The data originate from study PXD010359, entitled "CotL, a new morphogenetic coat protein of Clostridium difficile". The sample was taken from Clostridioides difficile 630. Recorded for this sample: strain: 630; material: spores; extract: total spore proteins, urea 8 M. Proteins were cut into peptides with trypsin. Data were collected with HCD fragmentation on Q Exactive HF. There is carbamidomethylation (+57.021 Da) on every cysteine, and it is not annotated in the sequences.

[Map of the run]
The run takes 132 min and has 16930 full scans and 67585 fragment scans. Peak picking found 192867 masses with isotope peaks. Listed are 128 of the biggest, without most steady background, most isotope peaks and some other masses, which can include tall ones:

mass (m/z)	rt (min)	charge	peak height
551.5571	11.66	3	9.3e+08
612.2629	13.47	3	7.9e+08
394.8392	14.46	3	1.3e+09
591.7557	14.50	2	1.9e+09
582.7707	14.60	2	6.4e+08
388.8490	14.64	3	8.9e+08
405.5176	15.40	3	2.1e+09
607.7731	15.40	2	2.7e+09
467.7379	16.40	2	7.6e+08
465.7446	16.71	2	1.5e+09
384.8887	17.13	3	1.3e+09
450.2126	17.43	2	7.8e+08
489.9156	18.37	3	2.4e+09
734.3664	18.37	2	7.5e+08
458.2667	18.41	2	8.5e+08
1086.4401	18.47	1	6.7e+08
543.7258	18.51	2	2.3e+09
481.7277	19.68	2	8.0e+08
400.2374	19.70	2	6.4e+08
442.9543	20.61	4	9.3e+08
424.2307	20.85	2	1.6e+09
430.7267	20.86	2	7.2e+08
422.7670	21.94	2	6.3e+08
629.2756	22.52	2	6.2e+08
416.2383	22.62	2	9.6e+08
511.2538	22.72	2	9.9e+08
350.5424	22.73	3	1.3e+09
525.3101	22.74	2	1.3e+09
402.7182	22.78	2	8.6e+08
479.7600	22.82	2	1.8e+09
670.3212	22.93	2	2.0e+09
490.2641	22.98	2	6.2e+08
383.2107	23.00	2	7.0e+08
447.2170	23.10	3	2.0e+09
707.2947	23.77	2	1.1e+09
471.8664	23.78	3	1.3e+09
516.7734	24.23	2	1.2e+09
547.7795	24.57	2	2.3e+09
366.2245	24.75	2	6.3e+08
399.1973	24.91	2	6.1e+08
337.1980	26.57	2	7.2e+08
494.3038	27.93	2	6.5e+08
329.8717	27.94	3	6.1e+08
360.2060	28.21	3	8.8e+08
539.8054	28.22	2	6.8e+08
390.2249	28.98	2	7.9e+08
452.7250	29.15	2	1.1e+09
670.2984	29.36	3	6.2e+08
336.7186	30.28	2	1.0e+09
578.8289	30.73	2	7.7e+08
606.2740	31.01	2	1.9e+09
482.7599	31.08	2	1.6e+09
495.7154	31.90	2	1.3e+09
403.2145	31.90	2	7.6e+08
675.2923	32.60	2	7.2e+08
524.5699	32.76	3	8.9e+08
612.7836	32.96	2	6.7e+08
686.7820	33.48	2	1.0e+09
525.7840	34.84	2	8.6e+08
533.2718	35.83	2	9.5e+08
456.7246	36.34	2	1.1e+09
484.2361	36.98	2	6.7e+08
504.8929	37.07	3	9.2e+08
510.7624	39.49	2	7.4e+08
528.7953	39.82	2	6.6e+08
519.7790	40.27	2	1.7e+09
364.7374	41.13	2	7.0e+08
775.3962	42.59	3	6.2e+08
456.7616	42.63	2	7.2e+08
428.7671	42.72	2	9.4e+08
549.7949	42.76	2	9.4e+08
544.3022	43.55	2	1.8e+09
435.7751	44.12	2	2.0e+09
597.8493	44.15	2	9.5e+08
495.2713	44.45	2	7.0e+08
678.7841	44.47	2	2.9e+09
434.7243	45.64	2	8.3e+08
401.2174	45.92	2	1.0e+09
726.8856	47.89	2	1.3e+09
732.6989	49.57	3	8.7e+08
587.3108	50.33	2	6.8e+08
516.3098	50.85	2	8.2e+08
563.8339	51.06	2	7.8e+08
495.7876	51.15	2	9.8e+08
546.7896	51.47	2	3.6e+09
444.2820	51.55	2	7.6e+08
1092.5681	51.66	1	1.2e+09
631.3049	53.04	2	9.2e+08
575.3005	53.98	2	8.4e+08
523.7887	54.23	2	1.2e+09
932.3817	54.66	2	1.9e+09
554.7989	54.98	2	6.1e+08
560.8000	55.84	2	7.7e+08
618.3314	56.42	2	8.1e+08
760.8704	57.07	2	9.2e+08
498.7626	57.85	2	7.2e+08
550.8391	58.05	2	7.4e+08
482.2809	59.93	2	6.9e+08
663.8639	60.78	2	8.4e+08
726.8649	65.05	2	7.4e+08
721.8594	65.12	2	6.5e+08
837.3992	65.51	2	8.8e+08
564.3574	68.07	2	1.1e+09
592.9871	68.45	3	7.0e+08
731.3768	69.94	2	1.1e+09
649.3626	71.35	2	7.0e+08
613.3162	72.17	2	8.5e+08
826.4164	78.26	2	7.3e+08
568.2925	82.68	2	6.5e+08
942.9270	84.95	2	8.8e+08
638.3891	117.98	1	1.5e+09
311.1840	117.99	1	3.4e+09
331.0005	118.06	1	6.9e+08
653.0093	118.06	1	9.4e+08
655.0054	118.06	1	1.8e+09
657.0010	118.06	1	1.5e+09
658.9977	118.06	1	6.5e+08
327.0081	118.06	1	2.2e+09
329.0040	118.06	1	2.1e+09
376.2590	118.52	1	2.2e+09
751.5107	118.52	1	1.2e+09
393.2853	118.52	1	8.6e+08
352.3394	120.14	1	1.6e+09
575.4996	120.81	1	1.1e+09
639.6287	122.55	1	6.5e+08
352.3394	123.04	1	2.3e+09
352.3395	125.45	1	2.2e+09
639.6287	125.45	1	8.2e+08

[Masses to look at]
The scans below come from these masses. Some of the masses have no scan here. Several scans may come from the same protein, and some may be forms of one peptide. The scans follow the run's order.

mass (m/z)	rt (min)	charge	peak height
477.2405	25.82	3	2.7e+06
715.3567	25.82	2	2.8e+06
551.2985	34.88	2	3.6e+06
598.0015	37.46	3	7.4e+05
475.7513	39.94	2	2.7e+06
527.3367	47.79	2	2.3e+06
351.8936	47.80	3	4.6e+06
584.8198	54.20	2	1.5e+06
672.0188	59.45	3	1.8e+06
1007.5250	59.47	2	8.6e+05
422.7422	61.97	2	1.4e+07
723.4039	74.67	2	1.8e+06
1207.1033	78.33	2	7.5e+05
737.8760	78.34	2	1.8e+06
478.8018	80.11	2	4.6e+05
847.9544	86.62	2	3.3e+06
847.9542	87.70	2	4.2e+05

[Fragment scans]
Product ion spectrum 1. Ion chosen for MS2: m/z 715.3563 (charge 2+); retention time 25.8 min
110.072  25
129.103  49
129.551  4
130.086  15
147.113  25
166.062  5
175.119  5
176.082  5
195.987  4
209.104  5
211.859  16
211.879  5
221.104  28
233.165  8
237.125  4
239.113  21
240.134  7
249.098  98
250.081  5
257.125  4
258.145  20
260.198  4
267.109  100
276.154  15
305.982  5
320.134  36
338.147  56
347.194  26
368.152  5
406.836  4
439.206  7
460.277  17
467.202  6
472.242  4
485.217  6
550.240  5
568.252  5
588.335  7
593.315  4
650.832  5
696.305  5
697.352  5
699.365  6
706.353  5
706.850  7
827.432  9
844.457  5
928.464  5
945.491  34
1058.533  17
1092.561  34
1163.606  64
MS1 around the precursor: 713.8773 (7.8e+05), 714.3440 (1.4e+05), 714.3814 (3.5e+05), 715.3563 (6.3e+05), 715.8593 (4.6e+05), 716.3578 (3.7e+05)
Sequence: EHAFTQQQLAEK, near certain
Peaks accounted for:
- b2, 267.109
- b2-H2O, 249.098
- y10, 1163.606
- b3, 338.147
- y1-H2O, 129.103
- b3-H2O, 320.134
- y9, 1092.561
- y8, 945.491
- y3, 347.194
- y1, 147.113
- immonium H, 110.072
- a2, 239.113
- y2-H2O, 258.145
- y4, 460.277
- y2, 276.154
- y1-NH3, 130.086
- y7-NH3, 827.432
- y5, 588.335
- p-NH3++, 706.850
- b4, 485.217
- y6-NH3, 699.365
- b4-H2O, 467.202
- y7, 844.457
- y8-NH3, 928.464
- b5-H2O, 568.252
- y11++, 650.832
- b6-H2O, 696.305
- p-H2O++, 706.353
- internal HA, 209.104
- internal QQ, 257.125

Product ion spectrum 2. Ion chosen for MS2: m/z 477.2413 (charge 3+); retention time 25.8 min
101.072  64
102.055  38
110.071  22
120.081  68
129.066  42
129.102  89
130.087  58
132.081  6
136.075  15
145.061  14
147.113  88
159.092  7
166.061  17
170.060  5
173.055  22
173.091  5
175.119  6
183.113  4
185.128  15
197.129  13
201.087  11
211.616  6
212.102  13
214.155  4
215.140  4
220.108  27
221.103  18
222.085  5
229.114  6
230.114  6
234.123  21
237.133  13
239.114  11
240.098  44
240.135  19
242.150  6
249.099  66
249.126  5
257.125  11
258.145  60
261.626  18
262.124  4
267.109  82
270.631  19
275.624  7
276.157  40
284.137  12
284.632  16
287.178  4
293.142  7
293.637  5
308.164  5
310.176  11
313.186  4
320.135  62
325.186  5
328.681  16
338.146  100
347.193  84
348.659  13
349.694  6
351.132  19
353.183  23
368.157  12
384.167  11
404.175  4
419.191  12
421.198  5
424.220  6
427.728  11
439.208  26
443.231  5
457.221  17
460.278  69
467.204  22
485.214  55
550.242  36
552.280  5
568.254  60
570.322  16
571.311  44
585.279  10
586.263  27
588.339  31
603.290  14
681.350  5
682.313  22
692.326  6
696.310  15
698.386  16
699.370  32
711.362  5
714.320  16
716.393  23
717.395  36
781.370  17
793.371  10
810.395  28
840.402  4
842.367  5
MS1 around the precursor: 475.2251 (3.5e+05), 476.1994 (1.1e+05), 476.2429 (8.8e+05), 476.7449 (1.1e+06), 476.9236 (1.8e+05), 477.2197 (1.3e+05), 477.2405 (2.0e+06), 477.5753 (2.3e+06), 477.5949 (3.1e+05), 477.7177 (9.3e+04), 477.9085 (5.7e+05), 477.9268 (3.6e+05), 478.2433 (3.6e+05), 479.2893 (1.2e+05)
Same neutral mass as scan 1, in a different charge state and at about the same time. Shared peaks include that scan's b2, b3, b4, y1, y2, y3, y4 and y5.
Sequence: EHAFTQQQLAEK, near certain
Peaks accounted for:
- b3, 338.146
- y1-H2O, 129.102
- y1, 147.113
- y3, 347.193
- b2, 267.109
- y4, 460.278
- immonium F, 120.081
- b2-H2O, 249.099
- immonium Q, 101.072
- b3-H2O, 320.135
- b5-H2O, 568.254
- y2-H2O, 258.145
- y1-NH3, 130.087
- b4, 485.214
- y5-NH3, 571.311
- y2, 276.157
- a1, 102.055
- y6-NH3, 699.370
- y5, 588.339
- b5, 586.263
- y6, 716.393
- immonium H, 110.071
- b4-H2O, 467.204
- a4, 457.221
- b6, 714.320
- y5-H2O, 570.322
- b5-H2O++, 284.632
- y6-H2O, 698.386
- b6-H2O, 696.310
- internal LA, 185.128
- internal TQ-H2O, 212.102
- b6-H2O++, 348.659
- a2, 239.114
- internal AE, 201.087
- internal QQ, 257.125
- internal TQ, 230.114
- y6-H2O++, 349.694
- internal QL, 242.150
- internal AE-CO, 173.091
- internal FT, 249.126
- b5++, 293.637
- internal QL-CO, 214.155
- internal QLA, 313.186

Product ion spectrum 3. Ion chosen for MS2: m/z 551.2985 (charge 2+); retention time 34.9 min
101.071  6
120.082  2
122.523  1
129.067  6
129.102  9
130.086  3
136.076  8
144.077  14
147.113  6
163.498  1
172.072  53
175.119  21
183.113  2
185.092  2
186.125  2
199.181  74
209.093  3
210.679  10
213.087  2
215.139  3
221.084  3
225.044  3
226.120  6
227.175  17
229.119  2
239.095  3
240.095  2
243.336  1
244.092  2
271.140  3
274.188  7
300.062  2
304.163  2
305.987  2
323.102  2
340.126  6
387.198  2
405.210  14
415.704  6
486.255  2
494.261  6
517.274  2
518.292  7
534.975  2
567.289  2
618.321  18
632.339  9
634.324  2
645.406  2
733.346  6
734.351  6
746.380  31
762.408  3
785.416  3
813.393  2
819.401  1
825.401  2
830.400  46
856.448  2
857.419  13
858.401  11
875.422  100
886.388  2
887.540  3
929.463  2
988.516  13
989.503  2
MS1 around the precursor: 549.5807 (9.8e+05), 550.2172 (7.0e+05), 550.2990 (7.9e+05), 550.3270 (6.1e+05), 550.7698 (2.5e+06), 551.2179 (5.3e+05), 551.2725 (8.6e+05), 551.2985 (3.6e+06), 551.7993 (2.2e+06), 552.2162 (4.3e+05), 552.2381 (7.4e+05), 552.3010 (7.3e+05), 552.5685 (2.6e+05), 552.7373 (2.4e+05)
Sequence: LIENNLTER, near certain
Peaks accounted for:
- y7, 875.422
- a2, 199.181
- y6, 746.380
- y1, 175.119
- b2, 227.175
- y3, 405.210
- y7-H2O, 857.419
- y8, 988.516
- y7-NH3, 858.401
- y5, 632.339
- y4, 518.292
- internal LT, 215.139
- y2, 304.163
- internal EN, 244.092
- y3-H2O, 387.198

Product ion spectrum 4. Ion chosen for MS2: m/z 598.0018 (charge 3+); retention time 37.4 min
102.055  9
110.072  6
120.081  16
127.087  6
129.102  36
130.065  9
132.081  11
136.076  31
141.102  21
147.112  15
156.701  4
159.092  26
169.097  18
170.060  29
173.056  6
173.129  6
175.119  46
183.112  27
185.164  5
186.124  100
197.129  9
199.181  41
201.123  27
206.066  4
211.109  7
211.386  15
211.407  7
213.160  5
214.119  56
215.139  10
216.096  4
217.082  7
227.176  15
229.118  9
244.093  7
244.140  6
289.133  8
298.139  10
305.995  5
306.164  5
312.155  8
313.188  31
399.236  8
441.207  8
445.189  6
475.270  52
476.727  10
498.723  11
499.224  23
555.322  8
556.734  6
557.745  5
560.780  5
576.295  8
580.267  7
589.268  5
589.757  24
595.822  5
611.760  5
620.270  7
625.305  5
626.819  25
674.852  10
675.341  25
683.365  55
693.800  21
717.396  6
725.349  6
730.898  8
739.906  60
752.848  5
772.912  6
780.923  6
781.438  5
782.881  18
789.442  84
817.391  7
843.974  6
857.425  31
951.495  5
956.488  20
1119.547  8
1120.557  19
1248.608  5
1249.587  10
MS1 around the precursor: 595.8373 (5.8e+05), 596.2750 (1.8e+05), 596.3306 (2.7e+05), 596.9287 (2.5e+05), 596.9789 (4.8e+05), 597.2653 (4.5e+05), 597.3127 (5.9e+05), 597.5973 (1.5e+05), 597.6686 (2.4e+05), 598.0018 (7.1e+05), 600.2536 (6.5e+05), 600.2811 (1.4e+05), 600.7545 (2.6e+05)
Sequence: NVVIITSDHTRPVPSR via the M+1 peak, near certain
Peaks accounted for:
- a2, 186.124
- y14++, 789.442
- y13++, 739.906
- b2, 214.119
- y12++, 683.365
- y8++, 475.270
- y1, 175.119
- internal II-CO, 199.181
- b3, 313.188
- y11++, 626.819
- internal II, 227.176
- internal IT, 215.139
- y12-NH3++, 674.852
- internal PV, 197.129
- y13-H2O++, 730.898
- y5, 555.322
- y10++, 576.295
- immonium H, 110.072
- y14-NH3++, 780.923
- y2-H2O, 244.140
- internal VI-CO, 185.164
- internal VI, 213.160

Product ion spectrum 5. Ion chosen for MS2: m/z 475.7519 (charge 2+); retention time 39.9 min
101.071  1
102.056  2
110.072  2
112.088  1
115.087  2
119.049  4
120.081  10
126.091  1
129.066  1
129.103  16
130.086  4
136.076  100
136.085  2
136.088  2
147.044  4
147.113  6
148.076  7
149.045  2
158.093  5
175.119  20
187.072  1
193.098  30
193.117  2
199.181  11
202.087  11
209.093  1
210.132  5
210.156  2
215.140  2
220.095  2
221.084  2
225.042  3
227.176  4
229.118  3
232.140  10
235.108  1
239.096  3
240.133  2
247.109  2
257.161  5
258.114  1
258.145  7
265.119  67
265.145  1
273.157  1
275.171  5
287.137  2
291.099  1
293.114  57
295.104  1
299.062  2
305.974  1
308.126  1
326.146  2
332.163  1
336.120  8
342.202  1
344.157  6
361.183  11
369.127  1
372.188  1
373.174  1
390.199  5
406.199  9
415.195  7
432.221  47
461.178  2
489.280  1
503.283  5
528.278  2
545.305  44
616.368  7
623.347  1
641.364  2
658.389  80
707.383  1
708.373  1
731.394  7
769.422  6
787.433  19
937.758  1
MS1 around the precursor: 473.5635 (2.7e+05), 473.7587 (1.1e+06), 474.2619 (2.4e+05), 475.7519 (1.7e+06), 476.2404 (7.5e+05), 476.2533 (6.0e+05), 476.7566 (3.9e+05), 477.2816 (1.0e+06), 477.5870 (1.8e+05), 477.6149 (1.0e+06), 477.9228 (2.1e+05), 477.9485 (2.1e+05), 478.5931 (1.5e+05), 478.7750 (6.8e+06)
Sequence: YELIAGER, near certain
Peaks accounted for:
- immonium Y, 136.076
- y6, 658.389
- a2, 265.119
- b2, 293.114
- y4, 432.221
- y5, 545.305
- y1, 175.119
- y7, 787.433
- y3, 361.183
- internal LI-CO, 199.181
- b3, 406.199
- y4-NH3, 415.195
- y3-NH3, 344.157
- y7-H2O, 769.422
- y1-NH3, 158.093
- internal LI, 227.176
- immonium E, 102.056
- y5-NH3, 528.278
- y6-NH3, 641.364
- y2-NH3, 287.137
- internal AG-CO, 101.071
- internal AG, 129.066
- immonium R-NH3, 112.088
- internal GE, 187.072
- y5++, 273.157

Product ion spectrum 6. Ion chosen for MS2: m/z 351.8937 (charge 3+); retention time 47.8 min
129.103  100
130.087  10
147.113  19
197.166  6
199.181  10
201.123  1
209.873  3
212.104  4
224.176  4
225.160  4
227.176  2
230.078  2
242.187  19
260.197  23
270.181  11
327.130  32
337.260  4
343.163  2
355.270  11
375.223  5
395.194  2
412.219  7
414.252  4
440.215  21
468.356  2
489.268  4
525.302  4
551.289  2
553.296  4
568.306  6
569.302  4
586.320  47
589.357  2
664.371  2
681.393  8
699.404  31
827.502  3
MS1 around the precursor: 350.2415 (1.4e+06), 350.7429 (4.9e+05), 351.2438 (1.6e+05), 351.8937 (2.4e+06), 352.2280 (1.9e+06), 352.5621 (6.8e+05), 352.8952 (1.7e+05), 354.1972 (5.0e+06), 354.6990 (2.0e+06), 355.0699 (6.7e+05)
Sequence: ILKLPNDIK, near certain
Peaks accounted for:
- y1-H2O, 129.103
- y5, 586.320
- internal PND, 327.130
- y6, 699.404
- y2, 260.197
- internal LPND, 440.215
- y2-H2O, 242.187
- y1, 147.113
- b3, 355.270
- a2, 199.181
- y1-NH3, 130.087
- y6-H2O, 681.393
- y5-H2O, 568.306
- y3, 375.223
- b3-H2O, 337.260
- y4, 489.268
- y7++, 414.252
- internal PN, 212.104
- y7, 827.502
- internal ND, 230.078
- b4, 468.356
- b2, 227.176
- internal NDI, 343.163

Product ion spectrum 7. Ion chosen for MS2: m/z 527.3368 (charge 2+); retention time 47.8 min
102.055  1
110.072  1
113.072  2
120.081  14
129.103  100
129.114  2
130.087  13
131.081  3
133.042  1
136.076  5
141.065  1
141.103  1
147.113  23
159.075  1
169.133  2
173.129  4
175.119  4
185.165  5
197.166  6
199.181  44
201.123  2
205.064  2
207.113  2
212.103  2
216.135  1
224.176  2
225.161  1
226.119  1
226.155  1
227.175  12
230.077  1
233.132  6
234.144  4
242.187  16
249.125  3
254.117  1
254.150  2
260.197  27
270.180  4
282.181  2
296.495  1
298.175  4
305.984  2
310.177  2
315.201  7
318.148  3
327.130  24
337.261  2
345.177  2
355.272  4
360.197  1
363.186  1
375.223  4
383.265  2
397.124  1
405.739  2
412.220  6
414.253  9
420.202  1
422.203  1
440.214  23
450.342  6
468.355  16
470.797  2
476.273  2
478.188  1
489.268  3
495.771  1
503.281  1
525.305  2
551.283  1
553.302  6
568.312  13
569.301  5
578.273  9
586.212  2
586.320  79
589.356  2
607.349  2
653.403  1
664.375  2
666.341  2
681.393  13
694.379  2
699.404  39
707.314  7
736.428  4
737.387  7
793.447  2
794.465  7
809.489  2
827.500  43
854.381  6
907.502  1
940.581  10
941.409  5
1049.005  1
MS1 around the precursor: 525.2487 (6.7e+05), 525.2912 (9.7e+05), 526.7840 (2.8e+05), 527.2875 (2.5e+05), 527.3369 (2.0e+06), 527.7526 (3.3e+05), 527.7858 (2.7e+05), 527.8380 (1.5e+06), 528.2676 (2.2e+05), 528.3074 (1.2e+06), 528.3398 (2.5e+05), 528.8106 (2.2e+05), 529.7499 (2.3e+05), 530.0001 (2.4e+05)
Same neutral mass as scan 6, at another charge and at about the same time. The peaks in common include that scan's y1, y2, y3, y4, y5, y6, y7 and y7++.
Sequence: ILKLPNDIK, near certain
Peaks accounted for:
- y1-H2O, 129.103
- y5, 586.320
- a2, 199.181
- y7, 827.500
- y6, 699.404
- y2, 260.197
- internal PND, 327.130
- y1, 147.113
- internal LPND, 440.214
- b4, 468.355
- y2-H2O, 242.187
- y5-H2O, 568.312
- y6-H2O, 681.393
- y1-NH3, 130.087
- b2, 227.175
- y8, 940.581
- y7++, 414.253
- b4-H2O, 450.342
- b3, 355.272
- y3, 375.223
- y4, 489.268
- y7-NH3++, 405.739
- internal PN, 212.103
- y8++, 470.797
- b3-H2O, 337.261
- y7-H2O, 809.489
- internal ND, 230.077

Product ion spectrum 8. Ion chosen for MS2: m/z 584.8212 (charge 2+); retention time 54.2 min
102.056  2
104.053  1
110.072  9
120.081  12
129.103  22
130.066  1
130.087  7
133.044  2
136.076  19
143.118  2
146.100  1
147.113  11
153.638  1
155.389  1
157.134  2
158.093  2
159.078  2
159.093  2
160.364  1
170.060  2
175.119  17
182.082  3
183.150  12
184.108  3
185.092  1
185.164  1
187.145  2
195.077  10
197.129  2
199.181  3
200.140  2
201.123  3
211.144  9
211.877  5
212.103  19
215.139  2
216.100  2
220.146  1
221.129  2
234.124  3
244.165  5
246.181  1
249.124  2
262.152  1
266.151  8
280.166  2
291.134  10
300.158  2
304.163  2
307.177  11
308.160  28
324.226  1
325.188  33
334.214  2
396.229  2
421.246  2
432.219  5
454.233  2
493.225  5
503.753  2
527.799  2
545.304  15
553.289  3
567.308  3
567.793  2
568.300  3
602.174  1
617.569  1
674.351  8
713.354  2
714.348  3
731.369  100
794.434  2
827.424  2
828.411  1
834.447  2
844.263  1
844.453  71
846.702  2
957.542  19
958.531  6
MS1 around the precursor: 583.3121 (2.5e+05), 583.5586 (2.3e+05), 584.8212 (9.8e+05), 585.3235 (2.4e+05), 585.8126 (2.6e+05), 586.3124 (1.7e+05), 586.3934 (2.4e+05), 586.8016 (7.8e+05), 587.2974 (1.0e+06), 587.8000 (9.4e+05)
Sequence: NPLLGEIQER, near certain
Peaks accounted for:
- y6, 731.369
- y7, 844.453
- b3, 325.188
- b3-NH3, 308.160
- b2, 212.103
- y8, 957.542
- y1, 175.119
- y4, 545.304
- internal PL-CO, 183.150
- b3-H2O, 307.177
- b2-NH3, 195.077
- internal PL, 211.144
- y5, 674.351
- y3, 432.219
- a2, 184.108
- y6-NH3, 714.348
- y9++, 527.799
- y7-NH3, 827.424
- y1-NH3, 158.093
- b4-NH3, 421.246
- y6-H2O, 713.354
- y2, 304.163
- internal LGE, 300.158
- immonium E, 102.056
- internal PLL, 324.226

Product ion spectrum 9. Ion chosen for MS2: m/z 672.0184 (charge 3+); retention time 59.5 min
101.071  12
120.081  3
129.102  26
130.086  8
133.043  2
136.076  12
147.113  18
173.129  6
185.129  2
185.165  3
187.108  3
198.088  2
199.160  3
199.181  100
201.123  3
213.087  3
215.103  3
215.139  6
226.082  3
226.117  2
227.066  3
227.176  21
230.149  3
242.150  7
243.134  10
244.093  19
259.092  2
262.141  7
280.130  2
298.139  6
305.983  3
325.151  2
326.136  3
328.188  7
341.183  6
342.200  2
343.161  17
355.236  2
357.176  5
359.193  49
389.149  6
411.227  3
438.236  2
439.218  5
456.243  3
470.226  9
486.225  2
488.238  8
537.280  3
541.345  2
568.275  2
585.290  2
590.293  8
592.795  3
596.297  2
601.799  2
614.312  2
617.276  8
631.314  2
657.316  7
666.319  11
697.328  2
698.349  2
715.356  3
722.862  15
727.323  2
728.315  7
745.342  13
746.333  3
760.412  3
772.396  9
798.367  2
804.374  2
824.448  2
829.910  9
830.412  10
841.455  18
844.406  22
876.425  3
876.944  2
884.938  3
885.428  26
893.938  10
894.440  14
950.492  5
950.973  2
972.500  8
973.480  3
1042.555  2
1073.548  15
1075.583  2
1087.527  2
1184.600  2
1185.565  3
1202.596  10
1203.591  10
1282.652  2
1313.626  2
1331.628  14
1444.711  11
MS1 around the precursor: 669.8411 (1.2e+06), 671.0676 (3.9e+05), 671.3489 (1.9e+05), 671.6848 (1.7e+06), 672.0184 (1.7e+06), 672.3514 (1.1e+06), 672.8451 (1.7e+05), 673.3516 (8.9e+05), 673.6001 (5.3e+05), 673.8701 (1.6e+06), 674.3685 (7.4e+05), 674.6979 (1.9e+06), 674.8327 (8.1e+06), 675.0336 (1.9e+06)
Sequence: LIQDVLEETKVQEEPDK via the M+1 peak, near certain
Peaks accounted for:
- a2, 199.181
- y3, 359.193
- y1-H2O, 129.102
- y15-NH3++, 885.428
- y7, 844.406
- b2, 227.176
- internal QD, 244.093
- y1, 147.113
- internal QDV, 343.161
- y12++, 722.862
- y9, 1073.548
- y15++ 13C, 894.440
- y11, 1331.628
- y6, 745.342
- immonium Q, 101.071
- y12, 1444.711
- y11++, 666.319
- y15++, 893.938
- y10 13C, 1203.591
- y10, 1202.596
- y14++ 13C, 830.412
- internal LE, 243.134
- y4-H2O, 470.226
- y14++, 829.910
- y13++, 772.396
- y1-NH3, 130.086
- y8, 972.500
- y5, 617.276
- y4, 488.238
- y11-H2O++, 657.316
- internal IQ, 242.150
- y2, 262.141
- y6-NH3, 728.315
- internal DVL, 328.188
- y3-H2O, 341.183
- internal LE-CO, 215.139
- internal IQD, 357.176
- y16++, 950.492
- internal PD, 213.087
- internal DV-CO, 187.108
- y15-H2O++, 884.938
- internal DV, 215.103
- internal TK, 230.149
- internal IQDV, 456.243
- y9++, 537.280
- y10-NH3, 1185.565
- y10-H2O++, 592.795
- y6-H2O, 727.323
- y10++, 601.799
- y15+++, 596.297
- b3, 355.236
- internal VLE, 342.200
- y11-H2O, 1313.626
- internal EE, 259.092

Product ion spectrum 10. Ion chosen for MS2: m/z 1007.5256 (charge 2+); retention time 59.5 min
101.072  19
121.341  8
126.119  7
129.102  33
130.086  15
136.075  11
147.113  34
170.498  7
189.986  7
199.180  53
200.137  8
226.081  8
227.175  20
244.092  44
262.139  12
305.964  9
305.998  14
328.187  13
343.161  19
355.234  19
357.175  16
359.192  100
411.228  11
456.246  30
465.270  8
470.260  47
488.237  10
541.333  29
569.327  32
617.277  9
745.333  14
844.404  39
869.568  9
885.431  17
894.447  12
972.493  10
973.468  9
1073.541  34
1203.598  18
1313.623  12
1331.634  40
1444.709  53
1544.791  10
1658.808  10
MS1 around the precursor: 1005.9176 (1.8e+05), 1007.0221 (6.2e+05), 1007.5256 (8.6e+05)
Sequence: LIQDVLEETKVQEEPDK via the M+1 peak, near certain
Peaks accounted for:
- y3, 359.192
- y12, 1444.709
- a2, 199.180
- b4, 470.260
- internal QD, 244.092
- y11, 1331.634
- y7, 844.404
- y1, 147.113
- y9, 1073.541
- y1-H2O, 129.102
- b5, 569.327
- internal IQDV, 456.246
- a5, 541.333
- b2, 227.175
- immonium Q, 101.072
- b3, 355.234
- internal QDV, 343.161
- y15-NH3++, 885.431
- internal IQD, 357.175
- y1-NH3, 130.086
- y6, 745.333
- internal DVL, 328.187
- y2, 262.139
- y11-H2O, 1313.623
- y8, 972.493
- y4, 488.237
- y14, 1658.808
- y5, 617.277

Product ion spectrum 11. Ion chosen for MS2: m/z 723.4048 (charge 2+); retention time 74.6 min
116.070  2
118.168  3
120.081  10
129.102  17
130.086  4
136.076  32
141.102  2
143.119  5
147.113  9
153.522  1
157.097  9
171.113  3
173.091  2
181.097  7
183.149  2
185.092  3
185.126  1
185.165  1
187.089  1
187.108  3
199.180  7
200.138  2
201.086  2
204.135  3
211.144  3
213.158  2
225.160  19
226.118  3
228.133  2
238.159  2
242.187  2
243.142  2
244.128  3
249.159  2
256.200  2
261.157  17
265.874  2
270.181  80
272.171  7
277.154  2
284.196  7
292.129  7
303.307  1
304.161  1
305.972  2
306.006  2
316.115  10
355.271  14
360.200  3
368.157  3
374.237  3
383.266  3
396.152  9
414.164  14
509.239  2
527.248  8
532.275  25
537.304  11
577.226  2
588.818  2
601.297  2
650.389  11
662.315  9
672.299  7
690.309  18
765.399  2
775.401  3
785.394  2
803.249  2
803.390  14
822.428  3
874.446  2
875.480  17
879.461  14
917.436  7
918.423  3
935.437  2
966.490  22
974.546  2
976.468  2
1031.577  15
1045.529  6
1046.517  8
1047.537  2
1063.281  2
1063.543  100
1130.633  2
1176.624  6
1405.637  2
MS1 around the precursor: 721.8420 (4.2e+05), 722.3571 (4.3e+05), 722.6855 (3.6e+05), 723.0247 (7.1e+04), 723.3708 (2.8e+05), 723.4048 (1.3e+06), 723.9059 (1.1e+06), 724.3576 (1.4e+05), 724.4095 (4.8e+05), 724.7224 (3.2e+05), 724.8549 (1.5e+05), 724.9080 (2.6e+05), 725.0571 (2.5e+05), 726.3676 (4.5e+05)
Sequence: VGILPSGGDLYINK, near certain
Peaks accounted for:
- y10, 1063.543
- b3, 270.181
- immonium Y, 136.076
- y10++, 532.275
- y9, 966.490
- y2, 261.157
- a2, 129.102
- internal PSGGD, 414.164
- a4, 355.271
- y8, 879.461
- y5, 650.389
- y4, 537.304
- b2, 157.097
- y1, 147.113
- internal PSGGDL, 527.248
- y10-NH3, 1046.517
- internal GIL, 284.196
- y10-H2O, 1045.529
- y11, 1176.624
- internal GI-CO, 143.119
- y1-NH3, 130.086
- y3, 374.237
- y2-NH3, 244.128
- internal LP, 211.144
- internal GI, 171.113
- internal PS, 185.092
- b4, 383.266
- y7, 822.428
- internal LP-CO, 183.149
- internal LY-CO, 249.159
- y11++, 588.818
- a3, 242.187
- internal LY, 277.154
- internal IN, 228.133
- internal IN-CO, 200.138

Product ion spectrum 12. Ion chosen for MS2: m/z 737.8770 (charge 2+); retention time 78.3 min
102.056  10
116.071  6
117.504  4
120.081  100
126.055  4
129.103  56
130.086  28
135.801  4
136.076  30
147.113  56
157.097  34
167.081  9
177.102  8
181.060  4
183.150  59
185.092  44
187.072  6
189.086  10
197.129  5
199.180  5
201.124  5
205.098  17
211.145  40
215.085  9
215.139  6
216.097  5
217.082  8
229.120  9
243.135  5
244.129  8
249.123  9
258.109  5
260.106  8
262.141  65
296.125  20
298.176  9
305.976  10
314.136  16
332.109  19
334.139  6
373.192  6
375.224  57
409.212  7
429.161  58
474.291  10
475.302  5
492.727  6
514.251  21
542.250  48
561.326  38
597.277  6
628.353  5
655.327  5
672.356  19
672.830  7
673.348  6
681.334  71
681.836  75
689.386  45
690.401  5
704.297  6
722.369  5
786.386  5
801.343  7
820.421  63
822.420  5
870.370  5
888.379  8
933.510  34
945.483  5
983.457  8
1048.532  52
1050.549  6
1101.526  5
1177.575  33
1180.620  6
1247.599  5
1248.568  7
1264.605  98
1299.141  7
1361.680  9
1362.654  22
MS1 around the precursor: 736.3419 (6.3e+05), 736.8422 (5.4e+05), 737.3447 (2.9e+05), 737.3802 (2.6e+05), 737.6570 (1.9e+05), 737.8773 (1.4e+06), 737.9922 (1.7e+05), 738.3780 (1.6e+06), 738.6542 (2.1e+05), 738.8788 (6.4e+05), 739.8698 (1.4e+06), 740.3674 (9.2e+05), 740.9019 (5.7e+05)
Sequence: LPSEDLMQSVLDK, near certain
Peaks accounted for:
- y11, 1264.605
- y12++ 13C, 681.836
- y12++, 681.334
- y2, 262.141
- y7, 820.421
- a2, 183.150
- internal PSED, 429.161
- y3, 375.224
- y1-H2O, 129.103
- y1, 147.113
- y9, 1048.532
- b5, 542.250
- y6, 689.386
- internal PS, 185.092
- b2, 211.145
- y5, 561.326
- internal PS-CO, 157.097
- y8, 933.510
- y10, 1177.575
- y1-NH3, 130.086
- a5, 514.251
- internal PSE-H2O, 296.125
- y6-NH3, 672.356
- internal SED, 332.109
- internal PSE, 314.136
- internal SE-CO, 189.086
- immonium E, 102.056
- y4, 474.291
- b3, 298.176
- internal PS-H2O, 167.081
- y12, 1361.680
- internal DL, 229.120
- b9-H2O, 983.457
- y2-H2O, 244.129
- internal MQ, 260.106
- internal SE, 217.082
- b4-H2O, 409.212
- y12-NH3++, 672.830
- internal LMQ, 373.192
- y11-NH3, 1247.599
- internal DL-CO, 201.124
- internal QS, 216.097
- b6, 655.327

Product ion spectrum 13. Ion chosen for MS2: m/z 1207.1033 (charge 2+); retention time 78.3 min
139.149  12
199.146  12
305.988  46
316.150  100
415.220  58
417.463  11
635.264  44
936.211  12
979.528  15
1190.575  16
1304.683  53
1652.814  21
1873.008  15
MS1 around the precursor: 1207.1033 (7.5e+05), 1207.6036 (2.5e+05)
Sequence: SDIVVTTN(+0.98)GGYPLDQNIYQSVK via the M+1 peak, toss-up
Peaks accounted for:
- b3, 316.150
- b4, 415.220
- y11, 1304.683
- y8, 979.528
- internal VV, 199.146

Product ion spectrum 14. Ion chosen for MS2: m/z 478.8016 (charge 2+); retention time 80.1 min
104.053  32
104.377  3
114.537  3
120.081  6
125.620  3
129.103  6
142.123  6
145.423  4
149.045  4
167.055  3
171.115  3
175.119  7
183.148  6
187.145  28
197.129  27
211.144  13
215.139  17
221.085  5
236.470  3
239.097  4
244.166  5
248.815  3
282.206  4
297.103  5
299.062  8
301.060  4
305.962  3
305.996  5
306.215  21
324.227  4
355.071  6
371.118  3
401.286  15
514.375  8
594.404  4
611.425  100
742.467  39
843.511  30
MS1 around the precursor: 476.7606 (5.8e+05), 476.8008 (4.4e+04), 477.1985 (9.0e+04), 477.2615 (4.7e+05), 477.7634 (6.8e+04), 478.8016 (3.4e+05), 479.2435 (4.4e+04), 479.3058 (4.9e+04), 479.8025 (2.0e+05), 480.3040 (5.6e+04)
Sequence: ITMPIILR, near certain
Peaks accounted for:
- y5, 611.425
- y6, 742.467
- immonium M, 104.053
- y7, 843.511
- a2, 187.145
- b2-H2O, 197.129
- y5++, 306.215
- b2, 215.139
- y3, 401.286
- internal PI, 211.144
- y4, 514.375
- y1, 175.119
- internal PI-CO, 183.148
- internal PII, 324.227
- y5-NH3, 594.404

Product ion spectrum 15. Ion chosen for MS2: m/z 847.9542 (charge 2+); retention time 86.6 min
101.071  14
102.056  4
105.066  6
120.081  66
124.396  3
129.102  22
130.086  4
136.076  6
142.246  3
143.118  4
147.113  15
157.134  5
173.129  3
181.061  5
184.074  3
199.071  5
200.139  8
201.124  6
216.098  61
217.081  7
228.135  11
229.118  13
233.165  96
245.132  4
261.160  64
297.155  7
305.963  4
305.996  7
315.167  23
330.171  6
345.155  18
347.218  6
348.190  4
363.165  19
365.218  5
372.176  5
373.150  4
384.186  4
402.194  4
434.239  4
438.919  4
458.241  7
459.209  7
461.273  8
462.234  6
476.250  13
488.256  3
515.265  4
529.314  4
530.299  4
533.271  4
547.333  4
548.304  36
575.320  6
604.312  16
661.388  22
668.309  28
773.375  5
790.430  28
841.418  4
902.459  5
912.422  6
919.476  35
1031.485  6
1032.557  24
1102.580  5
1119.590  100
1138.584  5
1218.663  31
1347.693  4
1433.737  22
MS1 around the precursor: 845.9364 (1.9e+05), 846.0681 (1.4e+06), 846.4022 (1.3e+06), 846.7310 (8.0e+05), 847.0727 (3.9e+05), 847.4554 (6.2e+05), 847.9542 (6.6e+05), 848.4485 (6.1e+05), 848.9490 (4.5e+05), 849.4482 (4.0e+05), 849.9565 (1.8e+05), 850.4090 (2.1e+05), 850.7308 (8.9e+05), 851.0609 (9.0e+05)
Sequence: IFSQVSLEELSNSIK via the M+1 peak, near certain
Peaks accounted for:
- y10, 1119.590
- a2, 233.165
- immonium F, 120.081
- b2, 261.160
- internal SQ, 216.098
- y5, 548.304
- y8, 919.476
- y11, 1218.663
- y7, 790.430
- y9, 1032.557
- internal SQV, 315.167
- y13, 1433.737
- y6, 661.388
- y1-H2O, 129.102
- internal FSQ, 363.165
- internal FSQ-H2O, 345.155
- y1, 147.113
- immonium Q, 101.071
- b4, 476.250
- internal QV, 228.135
- internal QV-CO, 200.139
- y4, 461.273
- b4-H2O, 458.241
- internal SQV-H2O, 297.155
- internal SLEE, 459.209
- internal SL, 201.124
- b5, 575.320
- internal FSQV, 462.234
- internal LEE, 372.176
- b3, 348.190
- y1-NH3, 130.086
- y5-H2O, 530.299
- immonium E, 102.056
- internal SL-CO, 173.129

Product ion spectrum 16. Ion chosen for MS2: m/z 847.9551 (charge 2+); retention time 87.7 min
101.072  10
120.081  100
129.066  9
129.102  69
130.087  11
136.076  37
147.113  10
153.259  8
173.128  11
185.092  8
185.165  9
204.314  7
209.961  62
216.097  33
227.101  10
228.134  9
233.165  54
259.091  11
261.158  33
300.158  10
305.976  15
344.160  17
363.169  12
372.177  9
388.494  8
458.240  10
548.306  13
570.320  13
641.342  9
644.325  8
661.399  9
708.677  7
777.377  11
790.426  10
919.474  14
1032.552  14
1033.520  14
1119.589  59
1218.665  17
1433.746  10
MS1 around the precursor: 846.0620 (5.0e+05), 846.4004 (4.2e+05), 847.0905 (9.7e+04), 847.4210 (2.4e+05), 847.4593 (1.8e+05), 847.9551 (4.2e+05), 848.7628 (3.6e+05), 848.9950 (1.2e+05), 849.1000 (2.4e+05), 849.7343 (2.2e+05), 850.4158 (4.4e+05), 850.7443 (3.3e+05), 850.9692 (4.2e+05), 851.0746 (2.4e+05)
Sequence: IFSQVSLEELSNSIK via the M+1 peak, near certain
Peaks accounted for:
- immonium F, 120.081
- y1-H2O, 129.102
- y10, 1119.589
- a2, 233.165
- b2, 261.158
- internal SQ, 216.097
- y11, 1218.665
- y8, 919.474
- y9, 1032.552
- b9, 1033.520
- y5, 548.306
- internal FSQ, 363.169
- internal EE, 259.091
- y1-NH3, 130.087
- b4-H2O, 458.240
- y7, 790.426
- y13, 1433.746
- immonium Q, 101.072
- y1, 147.113
- internal QV, 228.134
- y6, 661.399
- internal LEE, 372.177

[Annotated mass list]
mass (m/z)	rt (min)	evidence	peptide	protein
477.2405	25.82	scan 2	EHAFTQQQLAEK	Stage 0 sporulation protein,DNA-binding protein Spo0J-like (Q181S5)
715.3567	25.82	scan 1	EHAFTQQQLAEK	Stage 0 sporulation protein,DNA-binding protein Spo0J-like (Q181S5)
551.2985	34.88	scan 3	LIENNLTER	Stage 0 sporulation protein,DNA-binding protein Spo0J-like (Q181S5)
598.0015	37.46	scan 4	NVVIITSDHTRPVPSR via the M+1 peak	Uncharacterized protein (Q18B34)
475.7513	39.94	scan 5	YELIAGER	Stage 0 sporulation protein,DNA-binding protein Spo0J-like (Q181S5)
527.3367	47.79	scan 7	ILKLPNDIK	Stage 0 sporulation protein,DNA-binding protein Spo0J-like (Q181S5)
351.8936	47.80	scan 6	ILKLPNDIK	Stage 0 sporulation protein,DNA-binding protein Spo0J-like (Q181S5)
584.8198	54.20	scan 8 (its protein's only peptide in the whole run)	NPLLGEIQER	Transcription antiterminator, PTS operon regulator (Q184X1) (rests on one peptide)
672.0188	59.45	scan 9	LIQDVLEETKVQEEPDK via the M+1 peak	Stage 0 sporulation protein,DNA-binding protein Spo0J-like (Q181S5)
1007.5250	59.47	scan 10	LIQDVLEETKVQEEPDK via the M+1 peak	Stage 0 sporulation protein,DNA-binding protein Spo0J-like (Q181S5)
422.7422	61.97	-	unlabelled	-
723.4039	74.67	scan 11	VGILPSGGDLYINK	Uncharacterized protein (Q18B34)
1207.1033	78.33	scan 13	SDIVVTTN(+0.98)GGYPLDQNIYQSVK via the M+1 peak (uncertain)	Uncharacterized protein (Q18B34), if the peptide is right
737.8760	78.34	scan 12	LPSEDLMQSVLDK	Stage 0 sporulation protein,DNA-binding protein Spo0J-like (Q181S5)
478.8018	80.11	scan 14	ITMPIILR	Uncharacterized protein (Q18B34)
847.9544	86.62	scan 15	IFSQVSLEELSNSIK via the M+1 peak	Stage 0 sporulation protein,DNA-binding protein Spo0J-like (Q181S5)
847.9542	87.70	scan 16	IFSQVSLEELSNSIK via the M+1 peak	Stage 0 sporulation protein,DNA-binding protein Spo0J-like (Q181S5)

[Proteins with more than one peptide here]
- Scans 1, 2, 3, 5, 6, 7, 9, 10, 12, 15 and 16: 7 peptides of Stage 0 sporulation protein,DNA-binding protein Spo0J-like (CD630_36730, Q181S5). These scans cover residues 24-38, 55-62, 116-127, 141-149, 152-160, 168-180 and 194-210 of its 261 residues.
- Scans 4, 11 and 14: 3 peptides of Uncharacterized protein (CD630_11700, Q18B34). These scans cover residues 65-88 and 144-157 of its 424 residues. Scan 13 may belong here too.